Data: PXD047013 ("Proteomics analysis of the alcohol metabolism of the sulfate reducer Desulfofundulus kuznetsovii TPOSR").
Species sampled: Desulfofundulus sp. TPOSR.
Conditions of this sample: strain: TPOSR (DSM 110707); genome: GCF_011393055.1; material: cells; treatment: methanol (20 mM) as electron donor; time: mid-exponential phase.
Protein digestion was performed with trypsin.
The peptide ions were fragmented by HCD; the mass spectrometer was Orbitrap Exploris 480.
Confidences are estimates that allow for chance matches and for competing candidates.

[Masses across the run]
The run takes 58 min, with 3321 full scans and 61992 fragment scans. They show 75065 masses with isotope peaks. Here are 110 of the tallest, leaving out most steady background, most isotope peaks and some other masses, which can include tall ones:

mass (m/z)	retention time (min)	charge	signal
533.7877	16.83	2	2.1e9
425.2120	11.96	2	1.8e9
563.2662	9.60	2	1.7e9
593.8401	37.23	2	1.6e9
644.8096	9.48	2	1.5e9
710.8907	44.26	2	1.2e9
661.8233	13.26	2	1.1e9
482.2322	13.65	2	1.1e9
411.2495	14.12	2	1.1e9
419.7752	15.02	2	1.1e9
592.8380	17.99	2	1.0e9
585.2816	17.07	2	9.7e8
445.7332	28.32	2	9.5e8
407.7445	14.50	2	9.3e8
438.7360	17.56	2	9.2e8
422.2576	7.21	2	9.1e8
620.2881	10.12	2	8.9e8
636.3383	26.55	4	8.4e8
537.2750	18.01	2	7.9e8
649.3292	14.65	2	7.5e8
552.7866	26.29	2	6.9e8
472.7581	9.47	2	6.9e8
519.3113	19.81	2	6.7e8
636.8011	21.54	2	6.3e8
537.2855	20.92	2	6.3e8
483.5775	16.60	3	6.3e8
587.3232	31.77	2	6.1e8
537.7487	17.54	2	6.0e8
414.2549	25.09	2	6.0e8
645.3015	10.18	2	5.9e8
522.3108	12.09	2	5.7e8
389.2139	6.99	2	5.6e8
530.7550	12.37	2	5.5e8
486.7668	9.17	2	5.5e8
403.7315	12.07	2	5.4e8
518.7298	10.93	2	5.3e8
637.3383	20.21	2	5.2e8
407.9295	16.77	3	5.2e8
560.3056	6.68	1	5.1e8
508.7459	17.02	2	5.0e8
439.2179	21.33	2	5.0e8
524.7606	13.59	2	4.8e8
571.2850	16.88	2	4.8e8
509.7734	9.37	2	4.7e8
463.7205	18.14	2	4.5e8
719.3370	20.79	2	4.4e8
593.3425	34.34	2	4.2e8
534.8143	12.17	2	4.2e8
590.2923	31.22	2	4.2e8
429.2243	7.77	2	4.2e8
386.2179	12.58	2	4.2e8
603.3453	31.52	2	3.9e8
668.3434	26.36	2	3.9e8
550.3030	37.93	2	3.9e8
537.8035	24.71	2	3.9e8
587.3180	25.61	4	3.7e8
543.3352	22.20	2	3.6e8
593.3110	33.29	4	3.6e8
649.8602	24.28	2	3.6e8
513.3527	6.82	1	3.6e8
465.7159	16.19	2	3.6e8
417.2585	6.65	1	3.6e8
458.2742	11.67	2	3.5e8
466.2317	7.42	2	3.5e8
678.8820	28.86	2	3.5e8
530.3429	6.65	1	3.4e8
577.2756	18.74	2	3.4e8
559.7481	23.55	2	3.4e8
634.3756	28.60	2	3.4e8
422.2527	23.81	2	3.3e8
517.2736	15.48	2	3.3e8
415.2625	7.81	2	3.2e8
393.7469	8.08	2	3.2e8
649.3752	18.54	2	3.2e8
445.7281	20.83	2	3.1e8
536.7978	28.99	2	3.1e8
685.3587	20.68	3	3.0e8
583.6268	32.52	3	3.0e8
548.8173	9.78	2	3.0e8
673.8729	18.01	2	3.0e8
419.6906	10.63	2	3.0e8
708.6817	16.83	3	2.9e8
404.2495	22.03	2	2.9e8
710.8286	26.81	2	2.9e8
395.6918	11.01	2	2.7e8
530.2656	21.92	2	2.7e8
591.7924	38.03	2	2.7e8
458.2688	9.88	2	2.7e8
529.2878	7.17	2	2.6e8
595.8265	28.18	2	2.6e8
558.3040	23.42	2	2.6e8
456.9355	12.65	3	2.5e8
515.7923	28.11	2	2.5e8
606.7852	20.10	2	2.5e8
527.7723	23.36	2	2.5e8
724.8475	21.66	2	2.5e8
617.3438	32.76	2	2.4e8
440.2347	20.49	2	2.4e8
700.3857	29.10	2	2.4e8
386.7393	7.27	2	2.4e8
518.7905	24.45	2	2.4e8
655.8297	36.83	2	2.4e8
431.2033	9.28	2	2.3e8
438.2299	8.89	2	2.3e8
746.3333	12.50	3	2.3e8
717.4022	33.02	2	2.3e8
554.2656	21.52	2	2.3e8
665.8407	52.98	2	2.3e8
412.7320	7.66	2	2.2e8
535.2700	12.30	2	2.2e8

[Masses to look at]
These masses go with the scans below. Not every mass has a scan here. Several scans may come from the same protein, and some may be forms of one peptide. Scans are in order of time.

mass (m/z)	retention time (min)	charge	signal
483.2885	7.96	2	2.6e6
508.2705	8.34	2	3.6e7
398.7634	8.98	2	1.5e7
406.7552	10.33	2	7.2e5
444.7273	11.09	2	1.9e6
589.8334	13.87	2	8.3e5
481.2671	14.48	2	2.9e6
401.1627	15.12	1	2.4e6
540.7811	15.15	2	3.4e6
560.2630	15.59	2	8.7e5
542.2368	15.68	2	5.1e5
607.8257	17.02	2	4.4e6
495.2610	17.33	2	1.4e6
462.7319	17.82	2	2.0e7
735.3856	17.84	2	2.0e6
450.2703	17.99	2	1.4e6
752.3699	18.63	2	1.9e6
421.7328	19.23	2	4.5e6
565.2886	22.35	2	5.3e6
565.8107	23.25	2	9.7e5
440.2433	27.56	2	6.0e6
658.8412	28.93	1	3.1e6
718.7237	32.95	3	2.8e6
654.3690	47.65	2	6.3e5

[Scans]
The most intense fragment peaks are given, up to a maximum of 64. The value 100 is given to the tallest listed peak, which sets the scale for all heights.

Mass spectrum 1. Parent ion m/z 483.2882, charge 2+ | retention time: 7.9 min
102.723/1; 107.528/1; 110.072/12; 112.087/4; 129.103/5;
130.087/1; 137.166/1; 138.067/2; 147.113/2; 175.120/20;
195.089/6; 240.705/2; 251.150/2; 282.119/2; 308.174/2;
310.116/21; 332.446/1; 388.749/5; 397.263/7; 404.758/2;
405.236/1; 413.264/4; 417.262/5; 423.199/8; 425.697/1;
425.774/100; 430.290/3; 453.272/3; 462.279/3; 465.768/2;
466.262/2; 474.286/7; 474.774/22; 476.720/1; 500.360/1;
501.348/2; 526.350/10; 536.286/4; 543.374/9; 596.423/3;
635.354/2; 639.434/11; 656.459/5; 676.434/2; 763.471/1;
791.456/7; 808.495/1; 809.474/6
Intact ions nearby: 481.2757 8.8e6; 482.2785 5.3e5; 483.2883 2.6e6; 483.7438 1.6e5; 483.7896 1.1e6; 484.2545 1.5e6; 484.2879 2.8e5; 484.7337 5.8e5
Interpretation: DGHIIVRR
Reliability: 0.99
Not ruled out: none
From: Phenylalanine--tRNA ligase beta subunit (pheT, A0A1M6F6K9, Desulfofundulus thermosubterraneus)
Peak labels:
110.072	immonium H
112.087	immonium R-NH3
175.120	y1
195.089	int. GH
251.150	int. HI
282.119	a3
308.174	int. GHI
310.116	b3
388.749	y6-NH3++
397.263	y6++
413.264	y3-NH3
417.262	y7-NH3++
423.199	b4
425.774	y7++
430.290	y3
474.286	prec-H2O++
474.774	prec-NH3++
526.350	y4-NH3
536.286	b5
543.374	y4
635.354	b6
639.434	y5-NH3
656.459	y5
791.456	b7

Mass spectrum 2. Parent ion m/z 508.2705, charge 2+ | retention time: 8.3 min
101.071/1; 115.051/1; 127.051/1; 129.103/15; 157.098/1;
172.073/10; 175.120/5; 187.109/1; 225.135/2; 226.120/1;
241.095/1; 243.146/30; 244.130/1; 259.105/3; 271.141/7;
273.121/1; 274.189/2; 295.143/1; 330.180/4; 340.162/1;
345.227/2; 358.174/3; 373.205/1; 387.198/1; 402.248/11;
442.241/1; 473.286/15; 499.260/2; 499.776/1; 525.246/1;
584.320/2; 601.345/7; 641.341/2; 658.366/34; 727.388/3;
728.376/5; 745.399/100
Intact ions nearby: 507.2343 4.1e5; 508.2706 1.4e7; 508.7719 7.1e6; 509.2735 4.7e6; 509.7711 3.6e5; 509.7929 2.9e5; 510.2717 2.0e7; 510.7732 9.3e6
Interpretation: GGGVSGQAGAVR
Reliability: 0.99
Not ruled out: none
From: Small ribosomal subunit protein uS9 (rpsI, A0A1M6GB14, Desulfofundulus thermosubterraneus)
Peak labels:
101.071	immonium Q
115.051	b2
129.103	int. GV-CO
157.098	int. GV
172.073	b3
175.120	y1
187.109	int. VS
226.120	int. GVS-H2O
243.146	a4
244.130	int. GVS
271.141	b4
273.121	int. SGQ
274.189	y2
330.180	a5
340.162	b5-H2O
345.227	y3
358.174	b5
373.205	y8++
402.248	y4
442.241	y10-H2O++
473.286	y5
499.260	prec-H2O++
525.246	b7-H2O
584.320	y6-NH3
601.345	y6
641.341	y7-NH3
658.366	y7
727.388	y8-H2O
728.376	y8-NH3
745.399	y8

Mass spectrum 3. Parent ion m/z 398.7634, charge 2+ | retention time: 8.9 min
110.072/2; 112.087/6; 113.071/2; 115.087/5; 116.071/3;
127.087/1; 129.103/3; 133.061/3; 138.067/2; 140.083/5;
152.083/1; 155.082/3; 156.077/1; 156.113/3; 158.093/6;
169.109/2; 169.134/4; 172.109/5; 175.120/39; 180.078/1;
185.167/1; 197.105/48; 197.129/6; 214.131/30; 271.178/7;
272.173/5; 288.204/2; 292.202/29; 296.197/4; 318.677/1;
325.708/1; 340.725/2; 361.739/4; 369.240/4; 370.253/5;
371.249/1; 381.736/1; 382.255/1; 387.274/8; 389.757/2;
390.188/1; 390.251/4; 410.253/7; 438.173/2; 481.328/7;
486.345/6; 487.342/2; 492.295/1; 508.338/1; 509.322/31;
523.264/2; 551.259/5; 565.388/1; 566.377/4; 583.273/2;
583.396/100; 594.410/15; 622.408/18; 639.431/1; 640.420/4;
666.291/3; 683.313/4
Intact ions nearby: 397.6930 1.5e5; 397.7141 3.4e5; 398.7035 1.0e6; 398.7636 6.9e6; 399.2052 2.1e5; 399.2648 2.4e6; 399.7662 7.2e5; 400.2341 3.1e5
Interpretation: GRPVVIR
Reliability: 0.99
Not ruled out: none
From: Phosphoenolpyruvate-protein phosphotransferase (SAMN02745219_02478, A0A1M6J0X3, Desulfofundulus thermosubterraneus)
Peak labels:
112.087	immonium R-NH3
158.093	y1-NH3
169.134	int. PV-CO
175.120	y1
197.105	b2-NH3
197.129	int. PV
214.131	b2
271.178	y2-NH3
288.204	y2
292.202	y5++
296.197	int. PVV
361.739	y6-NH3++
370.253	y6++
387.274	y3
389.757	prec-H2O++
390.251	prec-NH3++
410.253	b4
481.328	a5
486.345	y4
492.295	b5-NH3
509.322	b5
583.396	y5
594.410	a6
622.408	b6

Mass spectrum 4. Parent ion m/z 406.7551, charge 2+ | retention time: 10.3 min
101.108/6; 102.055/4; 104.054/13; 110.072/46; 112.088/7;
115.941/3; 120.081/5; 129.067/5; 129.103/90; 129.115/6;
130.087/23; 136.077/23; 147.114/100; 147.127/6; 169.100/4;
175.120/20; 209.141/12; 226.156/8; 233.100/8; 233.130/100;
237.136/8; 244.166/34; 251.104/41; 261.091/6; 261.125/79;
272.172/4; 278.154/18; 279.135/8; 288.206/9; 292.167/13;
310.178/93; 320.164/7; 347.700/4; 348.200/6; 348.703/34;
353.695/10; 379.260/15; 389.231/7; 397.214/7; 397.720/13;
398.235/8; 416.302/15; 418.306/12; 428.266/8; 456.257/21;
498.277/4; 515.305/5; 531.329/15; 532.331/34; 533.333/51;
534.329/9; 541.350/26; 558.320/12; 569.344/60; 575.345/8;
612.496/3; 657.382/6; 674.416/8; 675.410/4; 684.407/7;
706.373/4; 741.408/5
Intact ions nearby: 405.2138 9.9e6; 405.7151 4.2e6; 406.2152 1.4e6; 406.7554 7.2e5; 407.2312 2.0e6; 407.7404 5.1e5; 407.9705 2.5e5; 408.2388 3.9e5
Interpretation: none found

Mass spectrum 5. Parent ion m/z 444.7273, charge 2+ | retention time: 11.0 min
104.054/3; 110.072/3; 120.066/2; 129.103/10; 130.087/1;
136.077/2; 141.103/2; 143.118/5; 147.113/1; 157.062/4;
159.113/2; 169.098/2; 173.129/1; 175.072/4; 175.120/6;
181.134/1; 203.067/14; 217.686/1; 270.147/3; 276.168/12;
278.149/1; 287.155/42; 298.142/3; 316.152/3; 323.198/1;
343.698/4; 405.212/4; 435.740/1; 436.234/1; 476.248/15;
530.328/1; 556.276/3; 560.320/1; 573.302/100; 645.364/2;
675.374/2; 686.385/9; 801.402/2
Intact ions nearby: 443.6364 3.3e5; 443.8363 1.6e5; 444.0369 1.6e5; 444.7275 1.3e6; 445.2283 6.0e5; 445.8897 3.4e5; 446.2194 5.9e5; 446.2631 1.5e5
Interpretation: SDLPAETR
Reliability: 0.99
Not ruled out: none
From: Phosphoenolpyruvate-protein phosphotransferase (SAMN02745219_02478, A0A1M6J0X3, Desulfofundulus thermosubterraneus)
Peak labels:
141.103	int. PA-CO
169.098	int. PA
175.072	a2
175.120	y1
203.067	b2
276.168	y2
278.149	y5-H2O++
287.155	y5++
298.142	b3-H2O
316.152	b3
343.698	y6++
405.212	y3
476.248	y4
556.276	y5-NH3
573.302	y5
686.385	y6

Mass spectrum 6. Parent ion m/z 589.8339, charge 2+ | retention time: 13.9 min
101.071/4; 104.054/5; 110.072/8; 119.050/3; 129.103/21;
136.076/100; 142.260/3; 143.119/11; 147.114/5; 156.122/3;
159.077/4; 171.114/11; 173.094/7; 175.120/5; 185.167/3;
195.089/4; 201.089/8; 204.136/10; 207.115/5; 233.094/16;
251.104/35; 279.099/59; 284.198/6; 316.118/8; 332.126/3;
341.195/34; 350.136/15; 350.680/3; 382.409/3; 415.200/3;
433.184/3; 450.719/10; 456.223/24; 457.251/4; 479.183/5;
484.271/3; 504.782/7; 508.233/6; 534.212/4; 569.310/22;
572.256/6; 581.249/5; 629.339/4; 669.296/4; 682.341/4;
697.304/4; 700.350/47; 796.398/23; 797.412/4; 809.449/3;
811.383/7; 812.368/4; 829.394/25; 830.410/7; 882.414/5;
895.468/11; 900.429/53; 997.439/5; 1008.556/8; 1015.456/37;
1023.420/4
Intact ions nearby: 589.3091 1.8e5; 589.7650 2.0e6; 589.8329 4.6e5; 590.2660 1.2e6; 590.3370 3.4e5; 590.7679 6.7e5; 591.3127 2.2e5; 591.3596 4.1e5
Interpretation: AVLVGDRTYGK
Reliability: 0.95
Not ruled out: none
From: Carboxyl-terminal processing protease (SAMN02745219_01419, A0A1M6FAD3, Desulfofundulus thermosubterraneus)
Peak labels:
129.103	y1-H2O
136.076	immonium Y
143.119	a2
147.114	y1
171.114	b2
204.136	y2
284.198	b3
504.782	y9++
796.398	y7
895.468	y8
1008.556	y9

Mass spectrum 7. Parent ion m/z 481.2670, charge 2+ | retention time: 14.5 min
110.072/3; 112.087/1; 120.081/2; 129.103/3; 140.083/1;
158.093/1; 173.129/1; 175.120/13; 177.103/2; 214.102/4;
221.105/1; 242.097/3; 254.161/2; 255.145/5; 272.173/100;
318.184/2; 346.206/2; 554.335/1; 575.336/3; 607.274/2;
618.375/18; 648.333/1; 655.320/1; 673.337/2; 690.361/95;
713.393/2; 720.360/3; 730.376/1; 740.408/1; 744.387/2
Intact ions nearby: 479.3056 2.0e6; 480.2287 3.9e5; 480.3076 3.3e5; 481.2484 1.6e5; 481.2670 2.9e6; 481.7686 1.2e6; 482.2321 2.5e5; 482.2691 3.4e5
Interpretation: GFLTRDPR
Reliability: 0.98
Not ruled out: none
From: Small ribosomal subunit protein uS9 (rpsI, A0A1M6GB14, Desulfofundulus thermosubterraneus)
Peak labels:
112.087	immonium R-NH3
120.081	immonium F
158.093	y1-NH3
175.120	y1
177.103	a2
254.161	y2-H2O
255.145	y2-NH3
272.173	y2
318.184	b3
575.336	b5
673.337	b6-NH3
690.361	b6
740.408	y6-NH3

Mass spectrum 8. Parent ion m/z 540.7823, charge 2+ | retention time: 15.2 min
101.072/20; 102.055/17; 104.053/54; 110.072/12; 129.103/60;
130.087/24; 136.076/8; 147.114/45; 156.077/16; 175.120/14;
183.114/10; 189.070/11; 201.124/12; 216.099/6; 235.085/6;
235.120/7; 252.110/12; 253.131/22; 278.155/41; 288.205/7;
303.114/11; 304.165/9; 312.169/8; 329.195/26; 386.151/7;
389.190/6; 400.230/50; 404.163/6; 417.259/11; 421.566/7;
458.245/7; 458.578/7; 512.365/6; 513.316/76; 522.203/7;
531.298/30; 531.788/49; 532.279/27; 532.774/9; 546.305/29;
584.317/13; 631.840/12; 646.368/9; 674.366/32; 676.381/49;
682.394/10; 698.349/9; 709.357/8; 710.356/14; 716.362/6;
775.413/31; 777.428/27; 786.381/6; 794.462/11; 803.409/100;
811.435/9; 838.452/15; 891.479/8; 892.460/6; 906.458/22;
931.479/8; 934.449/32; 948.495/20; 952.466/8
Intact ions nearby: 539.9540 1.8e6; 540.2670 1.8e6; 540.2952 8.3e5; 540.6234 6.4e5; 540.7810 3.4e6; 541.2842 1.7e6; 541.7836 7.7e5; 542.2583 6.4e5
Interpretation: RFLEQEMK
Reliability: 0.98
Not ruled out: none
From: Phosphoenolpyruvate-protein phosphotransferase (SAMN02745219_02478, A0A1M6J0X3, Desulfofundulus thermosubterraneus)
Peak labels:
101.072	immonium Q
102.055	immonium E
104.053	immonium M
129.103	y1-H2O
130.087	y1-NH3
147.114	y1
278.155	y2
389.190	y3-H2O
417.259	b3
546.305	b4
646.368	a5
674.366	b5
775.413	a6
786.381	b6-NH3
803.409	b6
906.458	a7
934.449	b7

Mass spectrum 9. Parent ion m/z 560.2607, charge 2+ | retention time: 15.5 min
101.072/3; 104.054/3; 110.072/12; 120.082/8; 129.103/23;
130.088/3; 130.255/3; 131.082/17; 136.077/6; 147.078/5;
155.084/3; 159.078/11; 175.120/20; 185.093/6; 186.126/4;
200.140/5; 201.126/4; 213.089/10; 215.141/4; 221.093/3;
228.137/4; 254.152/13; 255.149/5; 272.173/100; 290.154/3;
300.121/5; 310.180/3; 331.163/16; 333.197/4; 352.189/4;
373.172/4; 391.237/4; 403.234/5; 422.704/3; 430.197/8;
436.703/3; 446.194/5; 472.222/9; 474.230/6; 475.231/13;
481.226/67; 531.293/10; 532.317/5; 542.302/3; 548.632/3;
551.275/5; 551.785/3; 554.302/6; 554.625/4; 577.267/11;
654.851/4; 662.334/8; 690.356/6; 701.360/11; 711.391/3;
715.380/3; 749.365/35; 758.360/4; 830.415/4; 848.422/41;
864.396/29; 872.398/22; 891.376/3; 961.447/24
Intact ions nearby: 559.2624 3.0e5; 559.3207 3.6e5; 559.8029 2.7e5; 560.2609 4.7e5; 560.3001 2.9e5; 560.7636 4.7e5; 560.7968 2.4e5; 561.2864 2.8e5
Interpretation: SAPDSMQLDR
Reliability: 0.99
Not ruled out: none
From: Phosphoenolpyruvate-protein phosphotransferase (SAMN02745219_02478, A0A1M6J0X3, Desulfofundulus thermosubterraneus)
Peak labels:
101.072	immonium Q
104.054	immonium M
131.082	a2
159.078	b2
175.120	y1
228.137	a3
300.121	int. PDS
403.234	y3
472.222	y8-H2O++
481.226	y8++
531.293	y4
662.334	y5
749.365	y6
864.396	y7
961.447	y8

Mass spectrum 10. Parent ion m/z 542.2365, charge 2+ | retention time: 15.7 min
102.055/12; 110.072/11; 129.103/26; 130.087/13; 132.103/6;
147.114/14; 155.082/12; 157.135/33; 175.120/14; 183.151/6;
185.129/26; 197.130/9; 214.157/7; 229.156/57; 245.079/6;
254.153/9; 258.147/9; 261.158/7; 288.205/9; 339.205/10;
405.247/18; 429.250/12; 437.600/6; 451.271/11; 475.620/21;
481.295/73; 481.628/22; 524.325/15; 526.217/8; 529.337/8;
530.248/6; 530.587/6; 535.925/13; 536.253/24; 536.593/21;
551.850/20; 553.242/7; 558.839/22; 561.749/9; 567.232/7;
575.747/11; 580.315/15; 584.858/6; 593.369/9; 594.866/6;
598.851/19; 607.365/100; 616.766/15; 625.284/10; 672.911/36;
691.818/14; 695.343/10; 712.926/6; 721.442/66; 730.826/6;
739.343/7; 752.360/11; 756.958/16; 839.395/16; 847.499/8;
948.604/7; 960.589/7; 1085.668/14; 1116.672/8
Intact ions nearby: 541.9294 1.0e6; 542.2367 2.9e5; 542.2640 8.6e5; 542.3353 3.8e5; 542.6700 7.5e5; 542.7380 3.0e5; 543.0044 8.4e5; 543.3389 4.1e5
Interpretation: EDSGDEYLR
Reliability: 0.90
Not ruled out: none
From: Phosphoenolpyruvate-protein phosphotransferase (SAMN02745219_02478, A0A1M6J0X3, Desulfofundulus thermosubterraneus)
Peak labels:
102.055	a1
175.120	y1
245.079	b2
288.205	y2
451.271	y3
580.315	y4
695.343	y5
752.360	y6
839.395	y7

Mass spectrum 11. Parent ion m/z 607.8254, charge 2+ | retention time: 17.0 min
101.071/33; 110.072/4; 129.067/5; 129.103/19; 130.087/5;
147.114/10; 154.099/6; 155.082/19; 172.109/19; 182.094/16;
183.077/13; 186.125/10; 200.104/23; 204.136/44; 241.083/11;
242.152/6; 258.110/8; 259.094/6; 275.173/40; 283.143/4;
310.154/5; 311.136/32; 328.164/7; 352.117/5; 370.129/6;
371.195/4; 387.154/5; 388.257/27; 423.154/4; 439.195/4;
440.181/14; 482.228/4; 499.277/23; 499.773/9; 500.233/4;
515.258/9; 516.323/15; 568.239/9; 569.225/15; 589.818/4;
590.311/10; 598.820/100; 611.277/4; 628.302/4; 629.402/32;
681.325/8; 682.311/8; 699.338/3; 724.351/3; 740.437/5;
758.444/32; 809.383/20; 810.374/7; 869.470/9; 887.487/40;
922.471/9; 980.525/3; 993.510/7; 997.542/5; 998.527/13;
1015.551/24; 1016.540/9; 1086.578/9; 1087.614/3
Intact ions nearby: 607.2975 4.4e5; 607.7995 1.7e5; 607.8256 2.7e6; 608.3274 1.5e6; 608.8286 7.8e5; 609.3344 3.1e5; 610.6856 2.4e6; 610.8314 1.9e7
Interpretation: QAQEELQLAGK
Reliability: 0.99
Not ruled out: none
From: Phosphoenolpyruvate-protein phosphotransferase (SAMN02745219_02478, A0A1M6J0X3, Desulfofundulus thermosubterraneus)
Peak labels:
101.071	a1
129.067	int. AG
129.103	y1-H2O
130.087	y1-NH3
147.114	y1
172.109	a2
182.094	b2-H2O
183.077	b2-NH3
186.125	y2-H2O
200.104	b2
204.136	y2
241.083	int. EE-H2O
242.152	int. LQ
258.110	int. QE
259.094	int. EE
275.173	y3
310.154	b3-H2O
311.136	b3-NH3
328.164	b3
371.195	int. ELQ
387.154	int. QEE
388.257	y4
439.195	b4-H2O
440.181	b4-NH3
499.277	y9-H2O++
568.239	b5-H2O
569.225	b5-NH3
598.820	prec-H2O++
629.402	y6
681.325	b6-H2O
682.311	b6-NH3
699.338	b6
740.437	y7-H2O
758.444	y7
809.383	b7-H2O
810.374	b7-NH3
869.470	y8-H2O
887.487	y8
922.471	b8-H2O
993.510	b9-H2O
997.542	y9-H2O
998.527	y9-NH3
1015.551	y9
1086.578	y10

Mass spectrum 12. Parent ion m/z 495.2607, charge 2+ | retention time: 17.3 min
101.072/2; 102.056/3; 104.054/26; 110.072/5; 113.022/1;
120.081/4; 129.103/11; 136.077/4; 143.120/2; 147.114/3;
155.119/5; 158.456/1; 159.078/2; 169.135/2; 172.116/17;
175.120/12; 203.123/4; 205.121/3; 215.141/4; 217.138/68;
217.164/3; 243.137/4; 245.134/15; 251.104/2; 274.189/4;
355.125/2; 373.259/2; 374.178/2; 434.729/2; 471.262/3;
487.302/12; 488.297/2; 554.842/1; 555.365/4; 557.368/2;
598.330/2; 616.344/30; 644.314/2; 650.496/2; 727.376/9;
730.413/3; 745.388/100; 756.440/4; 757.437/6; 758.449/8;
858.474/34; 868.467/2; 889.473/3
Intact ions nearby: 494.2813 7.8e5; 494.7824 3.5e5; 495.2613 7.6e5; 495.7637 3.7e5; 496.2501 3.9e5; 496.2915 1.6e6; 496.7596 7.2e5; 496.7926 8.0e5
Interpretation: MLEENVVR
Reliability: 0.99
Not ruled out: none
From: Cyclic dehypoxanthine futalosine synthase (mqnC, A0A1M6J5X2, Desulfofundulus thermosubterraneus)
Peak labels:
102.056	immonium E
104.054	immonium M
175.120	y1
215.141	int. LE-CO
217.138	a2
243.137	int. LE
245.134	b2
274.189	y2
373.259	y3
374.178	b3
487.302	y4
598.330	y5-H2O
616.344	y5
727.376	y6-H2O
745.388	y6
858.474	y7

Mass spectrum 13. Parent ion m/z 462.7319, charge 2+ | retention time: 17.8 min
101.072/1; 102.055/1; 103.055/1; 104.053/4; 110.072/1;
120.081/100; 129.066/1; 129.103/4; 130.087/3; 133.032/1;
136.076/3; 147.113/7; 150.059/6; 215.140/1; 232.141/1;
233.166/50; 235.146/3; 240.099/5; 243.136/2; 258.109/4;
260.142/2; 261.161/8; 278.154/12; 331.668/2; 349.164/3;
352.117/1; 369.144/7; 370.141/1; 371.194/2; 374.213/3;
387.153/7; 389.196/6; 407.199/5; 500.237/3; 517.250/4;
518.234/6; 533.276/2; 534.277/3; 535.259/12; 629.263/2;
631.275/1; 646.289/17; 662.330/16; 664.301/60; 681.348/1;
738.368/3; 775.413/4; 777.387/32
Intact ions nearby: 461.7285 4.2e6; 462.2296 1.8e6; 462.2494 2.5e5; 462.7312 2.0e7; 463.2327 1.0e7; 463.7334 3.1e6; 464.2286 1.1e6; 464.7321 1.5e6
Against scan 8, the neutral mass is about 156.10 Da lighter. The peaks in common include scan 8's y1 and y2. Shifted by that mass: scan 8's b3 to 261.161 (b2 here).
Interpretation: FLEQEMK
Reliability: 0.99
Not ruled out: none
From: Phosphoenolpyruvate-protein phosphotransferase (SAMN02745219_02478, A0A1M6J0X3, Desulfofundulus thermosubterraneus)
Peak labels:
101.072	immonium Q
102.055	immonium E
104.053	immonium M
120.081	immonium F
129.103	y1-H2O
130.087	y1-NH3
147.113	y1
215.140	int. LE-CO
233.166	a2
240.099	int. EQ-H2O
243.136	int. LE
258.109	int. EQ
261.161	b2
278.154	y2
369.144	int. EQE-H2O
371.194	int. LEQ
387.153	int. EQE
389.196	y6++
407.199	y3
500.237	int. LEQE
517.250	y4-H2O
518.234	y4-NH3
535.259	y4
646.289	y5-H2O
664.301	y5
777.387	y6

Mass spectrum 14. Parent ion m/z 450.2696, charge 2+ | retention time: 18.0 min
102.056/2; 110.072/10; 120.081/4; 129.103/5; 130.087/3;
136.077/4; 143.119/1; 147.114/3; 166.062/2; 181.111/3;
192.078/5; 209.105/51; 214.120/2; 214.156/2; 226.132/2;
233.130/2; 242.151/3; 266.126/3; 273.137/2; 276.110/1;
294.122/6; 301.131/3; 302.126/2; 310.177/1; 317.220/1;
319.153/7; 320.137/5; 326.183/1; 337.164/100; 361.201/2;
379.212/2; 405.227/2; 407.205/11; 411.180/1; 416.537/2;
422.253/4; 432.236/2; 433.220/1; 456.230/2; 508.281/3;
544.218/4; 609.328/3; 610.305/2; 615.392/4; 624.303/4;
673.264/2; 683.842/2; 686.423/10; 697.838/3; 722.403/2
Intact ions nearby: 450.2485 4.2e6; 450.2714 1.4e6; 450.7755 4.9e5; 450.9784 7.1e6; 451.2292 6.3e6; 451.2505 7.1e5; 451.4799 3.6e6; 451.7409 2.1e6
Interpretation: GGVAANIGIK
Reliability: 0.60
Not ruled out: something else 0.40
From: CoA-substrate-specific enzyme activase, putative (SAMN02745219_03170, A0A1M6LK93, Desulfofundulus thermosubterraneus), if the peptide is right
Peak labels:
129.103	y1-H2O
130.087	y1-NH3
147.114	y1
214.120	b3
317.220	y3
615.392	y6
686.423	y7

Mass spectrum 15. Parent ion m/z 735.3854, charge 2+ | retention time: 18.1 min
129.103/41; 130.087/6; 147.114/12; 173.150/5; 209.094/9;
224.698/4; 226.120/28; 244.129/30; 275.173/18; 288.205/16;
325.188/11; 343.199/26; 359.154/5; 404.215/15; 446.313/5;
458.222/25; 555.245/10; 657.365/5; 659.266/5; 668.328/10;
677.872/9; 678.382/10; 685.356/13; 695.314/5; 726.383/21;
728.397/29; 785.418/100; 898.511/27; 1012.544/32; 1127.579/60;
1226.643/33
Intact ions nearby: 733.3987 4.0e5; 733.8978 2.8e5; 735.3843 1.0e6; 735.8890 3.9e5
Interpretation: DKVDNLGPNLEGAK
Reliability: 0.99
Not ruled out: none
From: Uncharacterized protein (SAMN02745219_00401, A0A1M6BI42, Desulfofundulus thermosubterraneus)
Peak labels:
129.103	y1-H2O
130.087	y1-NH3
147.114	y1
226.120	b2-H2O
244.129	b2
275.173	y3
325.188	b3-H2O
343.199	b3
404.215	y4
458.222	b4
555.245	b5-NH3
668.328	b6-NH3
677.872	y13++
685.356	b6
726.383	prec-H2O++
728.397	y7
785.418	y8
898.511	y9
1012.544	y10
1127.579	y11
1226.643	y12

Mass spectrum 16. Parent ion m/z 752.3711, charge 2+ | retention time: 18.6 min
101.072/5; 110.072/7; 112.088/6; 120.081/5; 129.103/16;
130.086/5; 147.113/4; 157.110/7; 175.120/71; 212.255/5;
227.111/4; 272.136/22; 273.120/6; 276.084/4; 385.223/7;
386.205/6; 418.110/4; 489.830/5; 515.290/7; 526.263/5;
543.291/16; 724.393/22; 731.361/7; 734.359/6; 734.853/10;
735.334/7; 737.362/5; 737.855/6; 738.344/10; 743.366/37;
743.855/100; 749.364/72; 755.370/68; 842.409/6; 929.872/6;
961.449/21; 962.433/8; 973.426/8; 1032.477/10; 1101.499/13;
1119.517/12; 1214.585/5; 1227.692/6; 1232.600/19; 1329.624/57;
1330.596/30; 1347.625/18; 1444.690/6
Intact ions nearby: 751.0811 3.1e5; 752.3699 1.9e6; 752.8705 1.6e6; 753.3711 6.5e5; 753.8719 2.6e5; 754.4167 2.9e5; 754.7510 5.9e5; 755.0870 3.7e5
Compared with scan 9, this peptide measures about 384.22 Da heavier. Shared peaks include that scan's y1, y6 and y8. Shifted by that mass: scan 9's b2 to 543.291 (b5 here).
Interpretation: RDLSAPDSMQLDR
Reliability: 0.99
Not ruled out: none
From: Phosphoenolpyruvate-protein phosphotransferase (SAMN02745219_02478, A0A1M6J0X3, Desulfofundulus thermosubterraneus)
Peak labels:
101.072	immonium Q
112.088	immonium R-NH3
157.110	y1-H2O
175.120	y1
272.136	b2
273.120	y2-NH3
385.223	b3
386.205	y3-NH3
526.263	b5-NH3
543.291	b5
731.361	y6-H2O
737.362	b7-H2O
738.344	b7-NH3
743.366	prec-H2O++
743.855	prec-NH3++
749.364	y6
755.370	b7
842.409	b8
961.449	y8
1032.477	y9
1101.499	b10
1119.517	y10
1214.585	b11
1232.600	y11
1329.624	b12
1330.596	y12-NH3
1347.625	y12

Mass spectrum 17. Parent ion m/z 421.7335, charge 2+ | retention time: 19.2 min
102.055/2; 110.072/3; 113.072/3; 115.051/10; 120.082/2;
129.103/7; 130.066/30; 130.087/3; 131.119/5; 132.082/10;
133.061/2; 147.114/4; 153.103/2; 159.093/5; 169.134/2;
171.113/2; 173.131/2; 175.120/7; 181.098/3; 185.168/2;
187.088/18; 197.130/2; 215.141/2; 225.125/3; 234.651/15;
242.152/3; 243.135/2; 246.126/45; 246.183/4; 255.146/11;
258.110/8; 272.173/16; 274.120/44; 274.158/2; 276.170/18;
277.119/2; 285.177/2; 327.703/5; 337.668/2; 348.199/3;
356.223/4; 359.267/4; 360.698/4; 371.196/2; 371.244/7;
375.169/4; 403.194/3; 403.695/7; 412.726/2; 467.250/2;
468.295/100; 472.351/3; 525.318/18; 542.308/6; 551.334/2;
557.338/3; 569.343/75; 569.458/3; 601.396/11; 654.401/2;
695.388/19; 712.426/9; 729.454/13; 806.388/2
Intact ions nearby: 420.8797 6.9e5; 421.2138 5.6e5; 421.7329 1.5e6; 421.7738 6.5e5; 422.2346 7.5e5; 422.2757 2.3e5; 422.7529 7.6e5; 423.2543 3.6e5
Interpretation: SWTPVPR
Reliability: 0.98
Not ruled out: none
From: Phosphoenolpyruvate-protein phosphotransferase (SAMN02745219_02478, A0A1M6J0X3, Desulfofundulus thermosubterraneus)
Peak labels:
159.093	immonium W
169.134	int. PV-CO
175.120	y1
197.130	int. PV
234.651	y4++
246.126	a2
255.146	y2-NH3
272.173	y2
274.120	b2
276.170	y5-H2O++
285.177	y5++
371.244	y3
375.169	b3
412.726	prec-H2O++
468.295	y4
551.334	y5-H2O
569.343	y5

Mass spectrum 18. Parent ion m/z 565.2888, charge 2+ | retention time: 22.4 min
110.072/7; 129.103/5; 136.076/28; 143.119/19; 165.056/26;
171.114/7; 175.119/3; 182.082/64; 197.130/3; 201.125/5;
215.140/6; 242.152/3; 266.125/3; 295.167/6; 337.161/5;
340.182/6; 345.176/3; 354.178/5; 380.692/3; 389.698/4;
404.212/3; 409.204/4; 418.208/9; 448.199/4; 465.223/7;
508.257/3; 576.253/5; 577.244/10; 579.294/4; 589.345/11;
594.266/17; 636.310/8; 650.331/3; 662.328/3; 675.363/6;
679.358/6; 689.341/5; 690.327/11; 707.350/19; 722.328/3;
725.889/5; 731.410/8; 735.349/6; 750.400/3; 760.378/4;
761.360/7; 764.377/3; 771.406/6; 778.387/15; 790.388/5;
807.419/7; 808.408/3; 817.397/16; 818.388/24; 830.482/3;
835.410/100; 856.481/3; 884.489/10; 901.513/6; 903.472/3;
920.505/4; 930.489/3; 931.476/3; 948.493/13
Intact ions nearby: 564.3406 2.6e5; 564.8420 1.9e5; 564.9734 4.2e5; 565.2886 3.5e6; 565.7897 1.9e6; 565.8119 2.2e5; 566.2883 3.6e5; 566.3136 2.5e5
Interpretation: QAHQELAGIY
Reliability: 0.99
Not ruled out: none
From: Phosphoenolpyruvate-protein phosphotransferase (SAMN02745219_02478, A0A1M6J0X3, Desulfofundulus thermosubterraneus)
Peak labels:
110.072	immonium H
136.076	immonium Y
143.119	int. GI-CO
171.114	int. GI
182.082	y1
242.152	int. LAG
266.125	int. HQ
295.167	y2
337.161	b3
345.176	b6-H2O++
354.178	b6++
380.692	b7-H2O++
389.698	b7++
409.204	b8-H2O++
418.208	b8++
448.199	b4-NH3
465.223	b4
508.257	int. HQEL
576.253	b5-H2O
577.244	b5-NH3
594.266	b5
679.358	a6
689.341	b6-H2O
690.327	b6-NH3
707.350	b6
760.378	b7-H2O
761.360	b7-NH3
778.387	b7
807.419	a8
817.397	b8-H2O
818.388	b8-NH3
835.410	b8
920.505	a9
930.489	b9-H2O
931.476	b9-NH3
948.493	b9

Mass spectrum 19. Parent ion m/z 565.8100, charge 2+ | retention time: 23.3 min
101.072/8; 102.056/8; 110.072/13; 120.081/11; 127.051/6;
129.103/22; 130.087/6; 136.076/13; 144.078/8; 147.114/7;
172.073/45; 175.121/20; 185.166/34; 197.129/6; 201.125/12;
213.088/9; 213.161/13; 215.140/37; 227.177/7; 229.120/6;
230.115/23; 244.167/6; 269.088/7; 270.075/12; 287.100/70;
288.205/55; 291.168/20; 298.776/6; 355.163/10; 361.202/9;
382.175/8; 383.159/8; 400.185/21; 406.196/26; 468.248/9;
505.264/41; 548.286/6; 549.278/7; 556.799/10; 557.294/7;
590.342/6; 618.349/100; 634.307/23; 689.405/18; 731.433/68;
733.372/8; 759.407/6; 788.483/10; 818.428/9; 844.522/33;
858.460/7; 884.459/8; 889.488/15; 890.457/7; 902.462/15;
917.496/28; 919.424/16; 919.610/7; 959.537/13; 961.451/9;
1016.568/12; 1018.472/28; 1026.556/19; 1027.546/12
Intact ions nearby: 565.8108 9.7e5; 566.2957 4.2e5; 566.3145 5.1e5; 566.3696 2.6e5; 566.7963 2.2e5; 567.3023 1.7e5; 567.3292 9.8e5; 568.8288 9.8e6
Interpretation: NGDLIIVDGSK
Reliability: 0.99
Not ruled out: none
From: Phosphoenolpyruvate-protein phosphotransferase (SAMN02745219_02478, A0A1M6J0X3, Desulfofundulus thermosubterraneus)
Peak labels:
129.103	y1-H2O
130.087	y1-NH3
144.078	a2
147.114	y1
172.073	b2
185.166	int. IV-CO
201.125	int. DL-CO
213.161	int. IV
227.177	int. LI
229.120	int. DL
269.088	b3-H2O
270.075	b3-NH3
287.100	b3
291.168	y3
382.175	b4-H2O
383.159	b4-NH3
400.185	b4
406.196	y4
505.264	y5
556.799	prec-H2O++
557.294	prec-NH3++
618.349	y6
731.433	y7
844.522	y8
1016.568	y10

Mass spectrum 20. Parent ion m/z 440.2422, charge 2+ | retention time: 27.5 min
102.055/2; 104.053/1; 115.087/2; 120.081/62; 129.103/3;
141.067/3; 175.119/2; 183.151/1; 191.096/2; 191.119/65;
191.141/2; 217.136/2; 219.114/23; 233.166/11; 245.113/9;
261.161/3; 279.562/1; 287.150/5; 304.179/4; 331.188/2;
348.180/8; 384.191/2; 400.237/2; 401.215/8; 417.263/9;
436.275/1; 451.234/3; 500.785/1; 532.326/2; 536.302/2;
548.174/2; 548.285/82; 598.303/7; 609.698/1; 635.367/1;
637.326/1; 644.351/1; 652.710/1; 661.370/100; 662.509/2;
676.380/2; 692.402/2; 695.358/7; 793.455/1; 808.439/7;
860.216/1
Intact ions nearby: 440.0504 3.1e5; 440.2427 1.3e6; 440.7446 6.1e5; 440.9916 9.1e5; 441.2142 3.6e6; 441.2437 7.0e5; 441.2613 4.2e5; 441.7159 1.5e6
Interpretation: AFIFRPE
Reliability: 0.99
Not ruled out: none
From: Phosphoenolpyruvate-protein phosphotransferase (SAMN02745219_02478, A0A1M6J0X3, Desulfofundulus thermosubterraneus)
Peak labels:
102.055	immonium E
120.081	immonium F
191.119	a2
219.114	b2
233.166	int. FI-CO
245.113	y2
261.161	int. FI
304.179	int. FR
331.188	y5++
384.191	y3-NH3
401.215	y3
417.263	int. IFR
548.285	y4
635.367	b5
661.370	y5
808.439	y6

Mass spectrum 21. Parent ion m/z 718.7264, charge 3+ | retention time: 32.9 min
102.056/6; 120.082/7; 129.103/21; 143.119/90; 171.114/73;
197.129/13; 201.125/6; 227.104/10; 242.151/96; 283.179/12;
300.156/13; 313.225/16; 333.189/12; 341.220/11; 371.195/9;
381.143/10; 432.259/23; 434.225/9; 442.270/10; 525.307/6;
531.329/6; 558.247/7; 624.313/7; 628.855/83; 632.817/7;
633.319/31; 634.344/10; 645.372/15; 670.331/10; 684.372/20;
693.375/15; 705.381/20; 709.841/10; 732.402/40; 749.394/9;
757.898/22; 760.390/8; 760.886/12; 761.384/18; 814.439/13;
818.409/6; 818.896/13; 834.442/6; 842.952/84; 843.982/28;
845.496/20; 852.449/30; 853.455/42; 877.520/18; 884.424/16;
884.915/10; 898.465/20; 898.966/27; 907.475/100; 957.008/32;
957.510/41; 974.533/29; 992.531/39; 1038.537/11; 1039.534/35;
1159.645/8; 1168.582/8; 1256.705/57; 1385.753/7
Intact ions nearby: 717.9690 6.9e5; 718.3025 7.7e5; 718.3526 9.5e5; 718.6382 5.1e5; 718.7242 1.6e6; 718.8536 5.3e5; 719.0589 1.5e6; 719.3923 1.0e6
Interpretation: GLAVEGLEEPGKEISNVVTGR
Reliability: 0.99
Not ruled out: none
From: Phenylalanine--tRNA ligase beta subunit (pheT, A0A1M6F6K9, Desulfofundulus thermosubterraneus)
Peak labels:
102.056	immonium E
143.119	a2
171.114	b2
201.125	int. IS
227.104	int. EP
242.151	b3
283.179	int. PGK
300.156	int. AVE
313.225	a4
333.189	y3
341.220	b4
432.259	y4
525.307	int. PGKEI
531.329	y5
628.855	y12++
645.372	y6
684.372	y13-H2O++
693.375	y13++
732.402	y7
757.898	y14++
814.439	y15++
834.442	y16-NH3++
842.952	y16++
845.496	y8
898.465	b9
898.966	y17-NH3++
907.475	y17++
957.008	y18++
957.510	y9-NH3
974.533	y9
992.531	y19++
1159.645	y11
1256.705	y12
1385.753	y13

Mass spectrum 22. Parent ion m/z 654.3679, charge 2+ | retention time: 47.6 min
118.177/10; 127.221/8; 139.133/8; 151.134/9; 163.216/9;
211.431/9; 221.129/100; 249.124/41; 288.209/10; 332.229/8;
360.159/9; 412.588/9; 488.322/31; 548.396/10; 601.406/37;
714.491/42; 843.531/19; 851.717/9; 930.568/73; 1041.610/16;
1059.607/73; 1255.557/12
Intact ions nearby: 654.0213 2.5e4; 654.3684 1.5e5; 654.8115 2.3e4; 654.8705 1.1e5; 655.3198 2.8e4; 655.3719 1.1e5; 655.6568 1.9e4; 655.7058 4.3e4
Interpretation: TFESELISIIR
Reliability: 0.99
Not ruled out: none
From: Phosphoenolpyruvate-protein phosphotransferase (SAMN02745219_02478, A0A1M6J0X3, Desulfofundulus thermosubterraneus)
Peak labels:
221.129	a2
249.124	b2
288.209	y2
360.159	b3-H2O
488.322	y4
601.406	y5
714.491	y6
843.531	y7
930.568	y8
1041.610	y9-H2O
1059.607	y9

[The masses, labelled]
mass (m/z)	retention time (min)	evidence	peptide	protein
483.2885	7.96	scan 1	DGHIIVRR	pheT
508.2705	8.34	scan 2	GGGVSGQAGAVR	rpsI
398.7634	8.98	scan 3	GRPVVIR	Phosphoenolpyruvate-protein phosphotransferase (A0A1M6J0X3)
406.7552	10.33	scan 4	unassigned	-
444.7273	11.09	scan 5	SDLPAETR	Phosphoenolpyruvate-protein phosphotransferase (A0A1M6J0X3)
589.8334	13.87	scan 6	AVLVGDRTYGK	Carboxyl-terminal processing protease (A0A1M6FAD3)
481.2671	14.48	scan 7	GFLTRDPR	rpsI
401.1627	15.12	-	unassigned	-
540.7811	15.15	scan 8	RFLEQEMK	Phosphoenolpyruvate-protein phosphotransferase (A0A1M6J0X3)
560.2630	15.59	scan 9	SAPDSMQLDR	Phosphoenolpyruvate-protein phosphotransferase (A0A1M6J0X3)
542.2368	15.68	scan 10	EDSGDEYLR	Phosphoenolpyruvate-protein phosphotransferase (A0A1M6J0X3)
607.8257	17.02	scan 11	QAQEELQLAGK	Phosphoenolpyruvate-protein phosphotransferase (A0A1M6J0X3)
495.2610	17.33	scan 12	MLEENVVR	mqnC
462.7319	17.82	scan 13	FLEQEMK	Phosphoenolpyruvate-protein phosphotransferase (A0A1M6J0X3)
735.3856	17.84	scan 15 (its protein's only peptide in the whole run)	DKVDNLGPNLEGAK	Uncharacterized protein (A0A1M6BI42) (rests on one peptide)
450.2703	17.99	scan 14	GGVAANIGIK (uncertain)	CoA-substrate-specific enzyme activase, putative (A0A1M6LK93), if the peptide is right
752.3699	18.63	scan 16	RDLSAPDSMQLDR	Phosphoenolpyruvate-protein phosphotransferase (A0A1M6J0X3)
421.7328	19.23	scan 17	SWTPVPR	Phosphoenolpyruvate-protein phosphotransferase (A0A1M6J0X3)
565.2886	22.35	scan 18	QAHQELAGIY	Phosphoenolpyruvate-protein phosphotransferase (A0A1M6J0X3)
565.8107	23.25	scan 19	NGDLIIVDGSK	Phosphoenolpyruvate-protein phosphotransferase (A0A1M6J0X3)
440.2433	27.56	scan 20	AFIFRPE	Phosphoenolpyruvate-protein phosphotransferase (A0A1M6J0X3)
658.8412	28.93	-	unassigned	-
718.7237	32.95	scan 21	GLAVEGLEEPGKEISNVVTGR	pheT
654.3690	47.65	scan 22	TFESELISIIR	Phosphoenolpyruvate-protein phosphotransferase (A0A1M6J0X3)

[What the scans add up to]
- Scans 1 and 21: 2 peptides of Phenylalanine--tRNA ligase beta subunit (pheT, A0A1M6F6K9, Desulfofundulus thermosubterraneus). These scans cover residues 29-49 and 282-289 of its 808 residues.
- Scans 2 and 7: 2 peptides of Small ribosomal subunit protein uS9 (rpsI, A0A1M6GB14, Desulfofundulus thermosubterraneus). These scans cover residues 69-80 and 102-109 of its 130 residues.
- Scans 3, 5, 8, 9, 10, 11, 13, 16, 17, 18, 19, 20 and 22: 13 peptides of Phosphoenolpyruvate-protein phosphotransferase (SAMN02745219_02478, A0A1M6J0X3, Desulfofundulus thermosubterraneus). These scans cover residues 16-22, 49-58, 84-94, 115-123, 144-150, 160-172, 213-223, 256-263, 325-331, 407-417 and 562-569 of its 575 residues.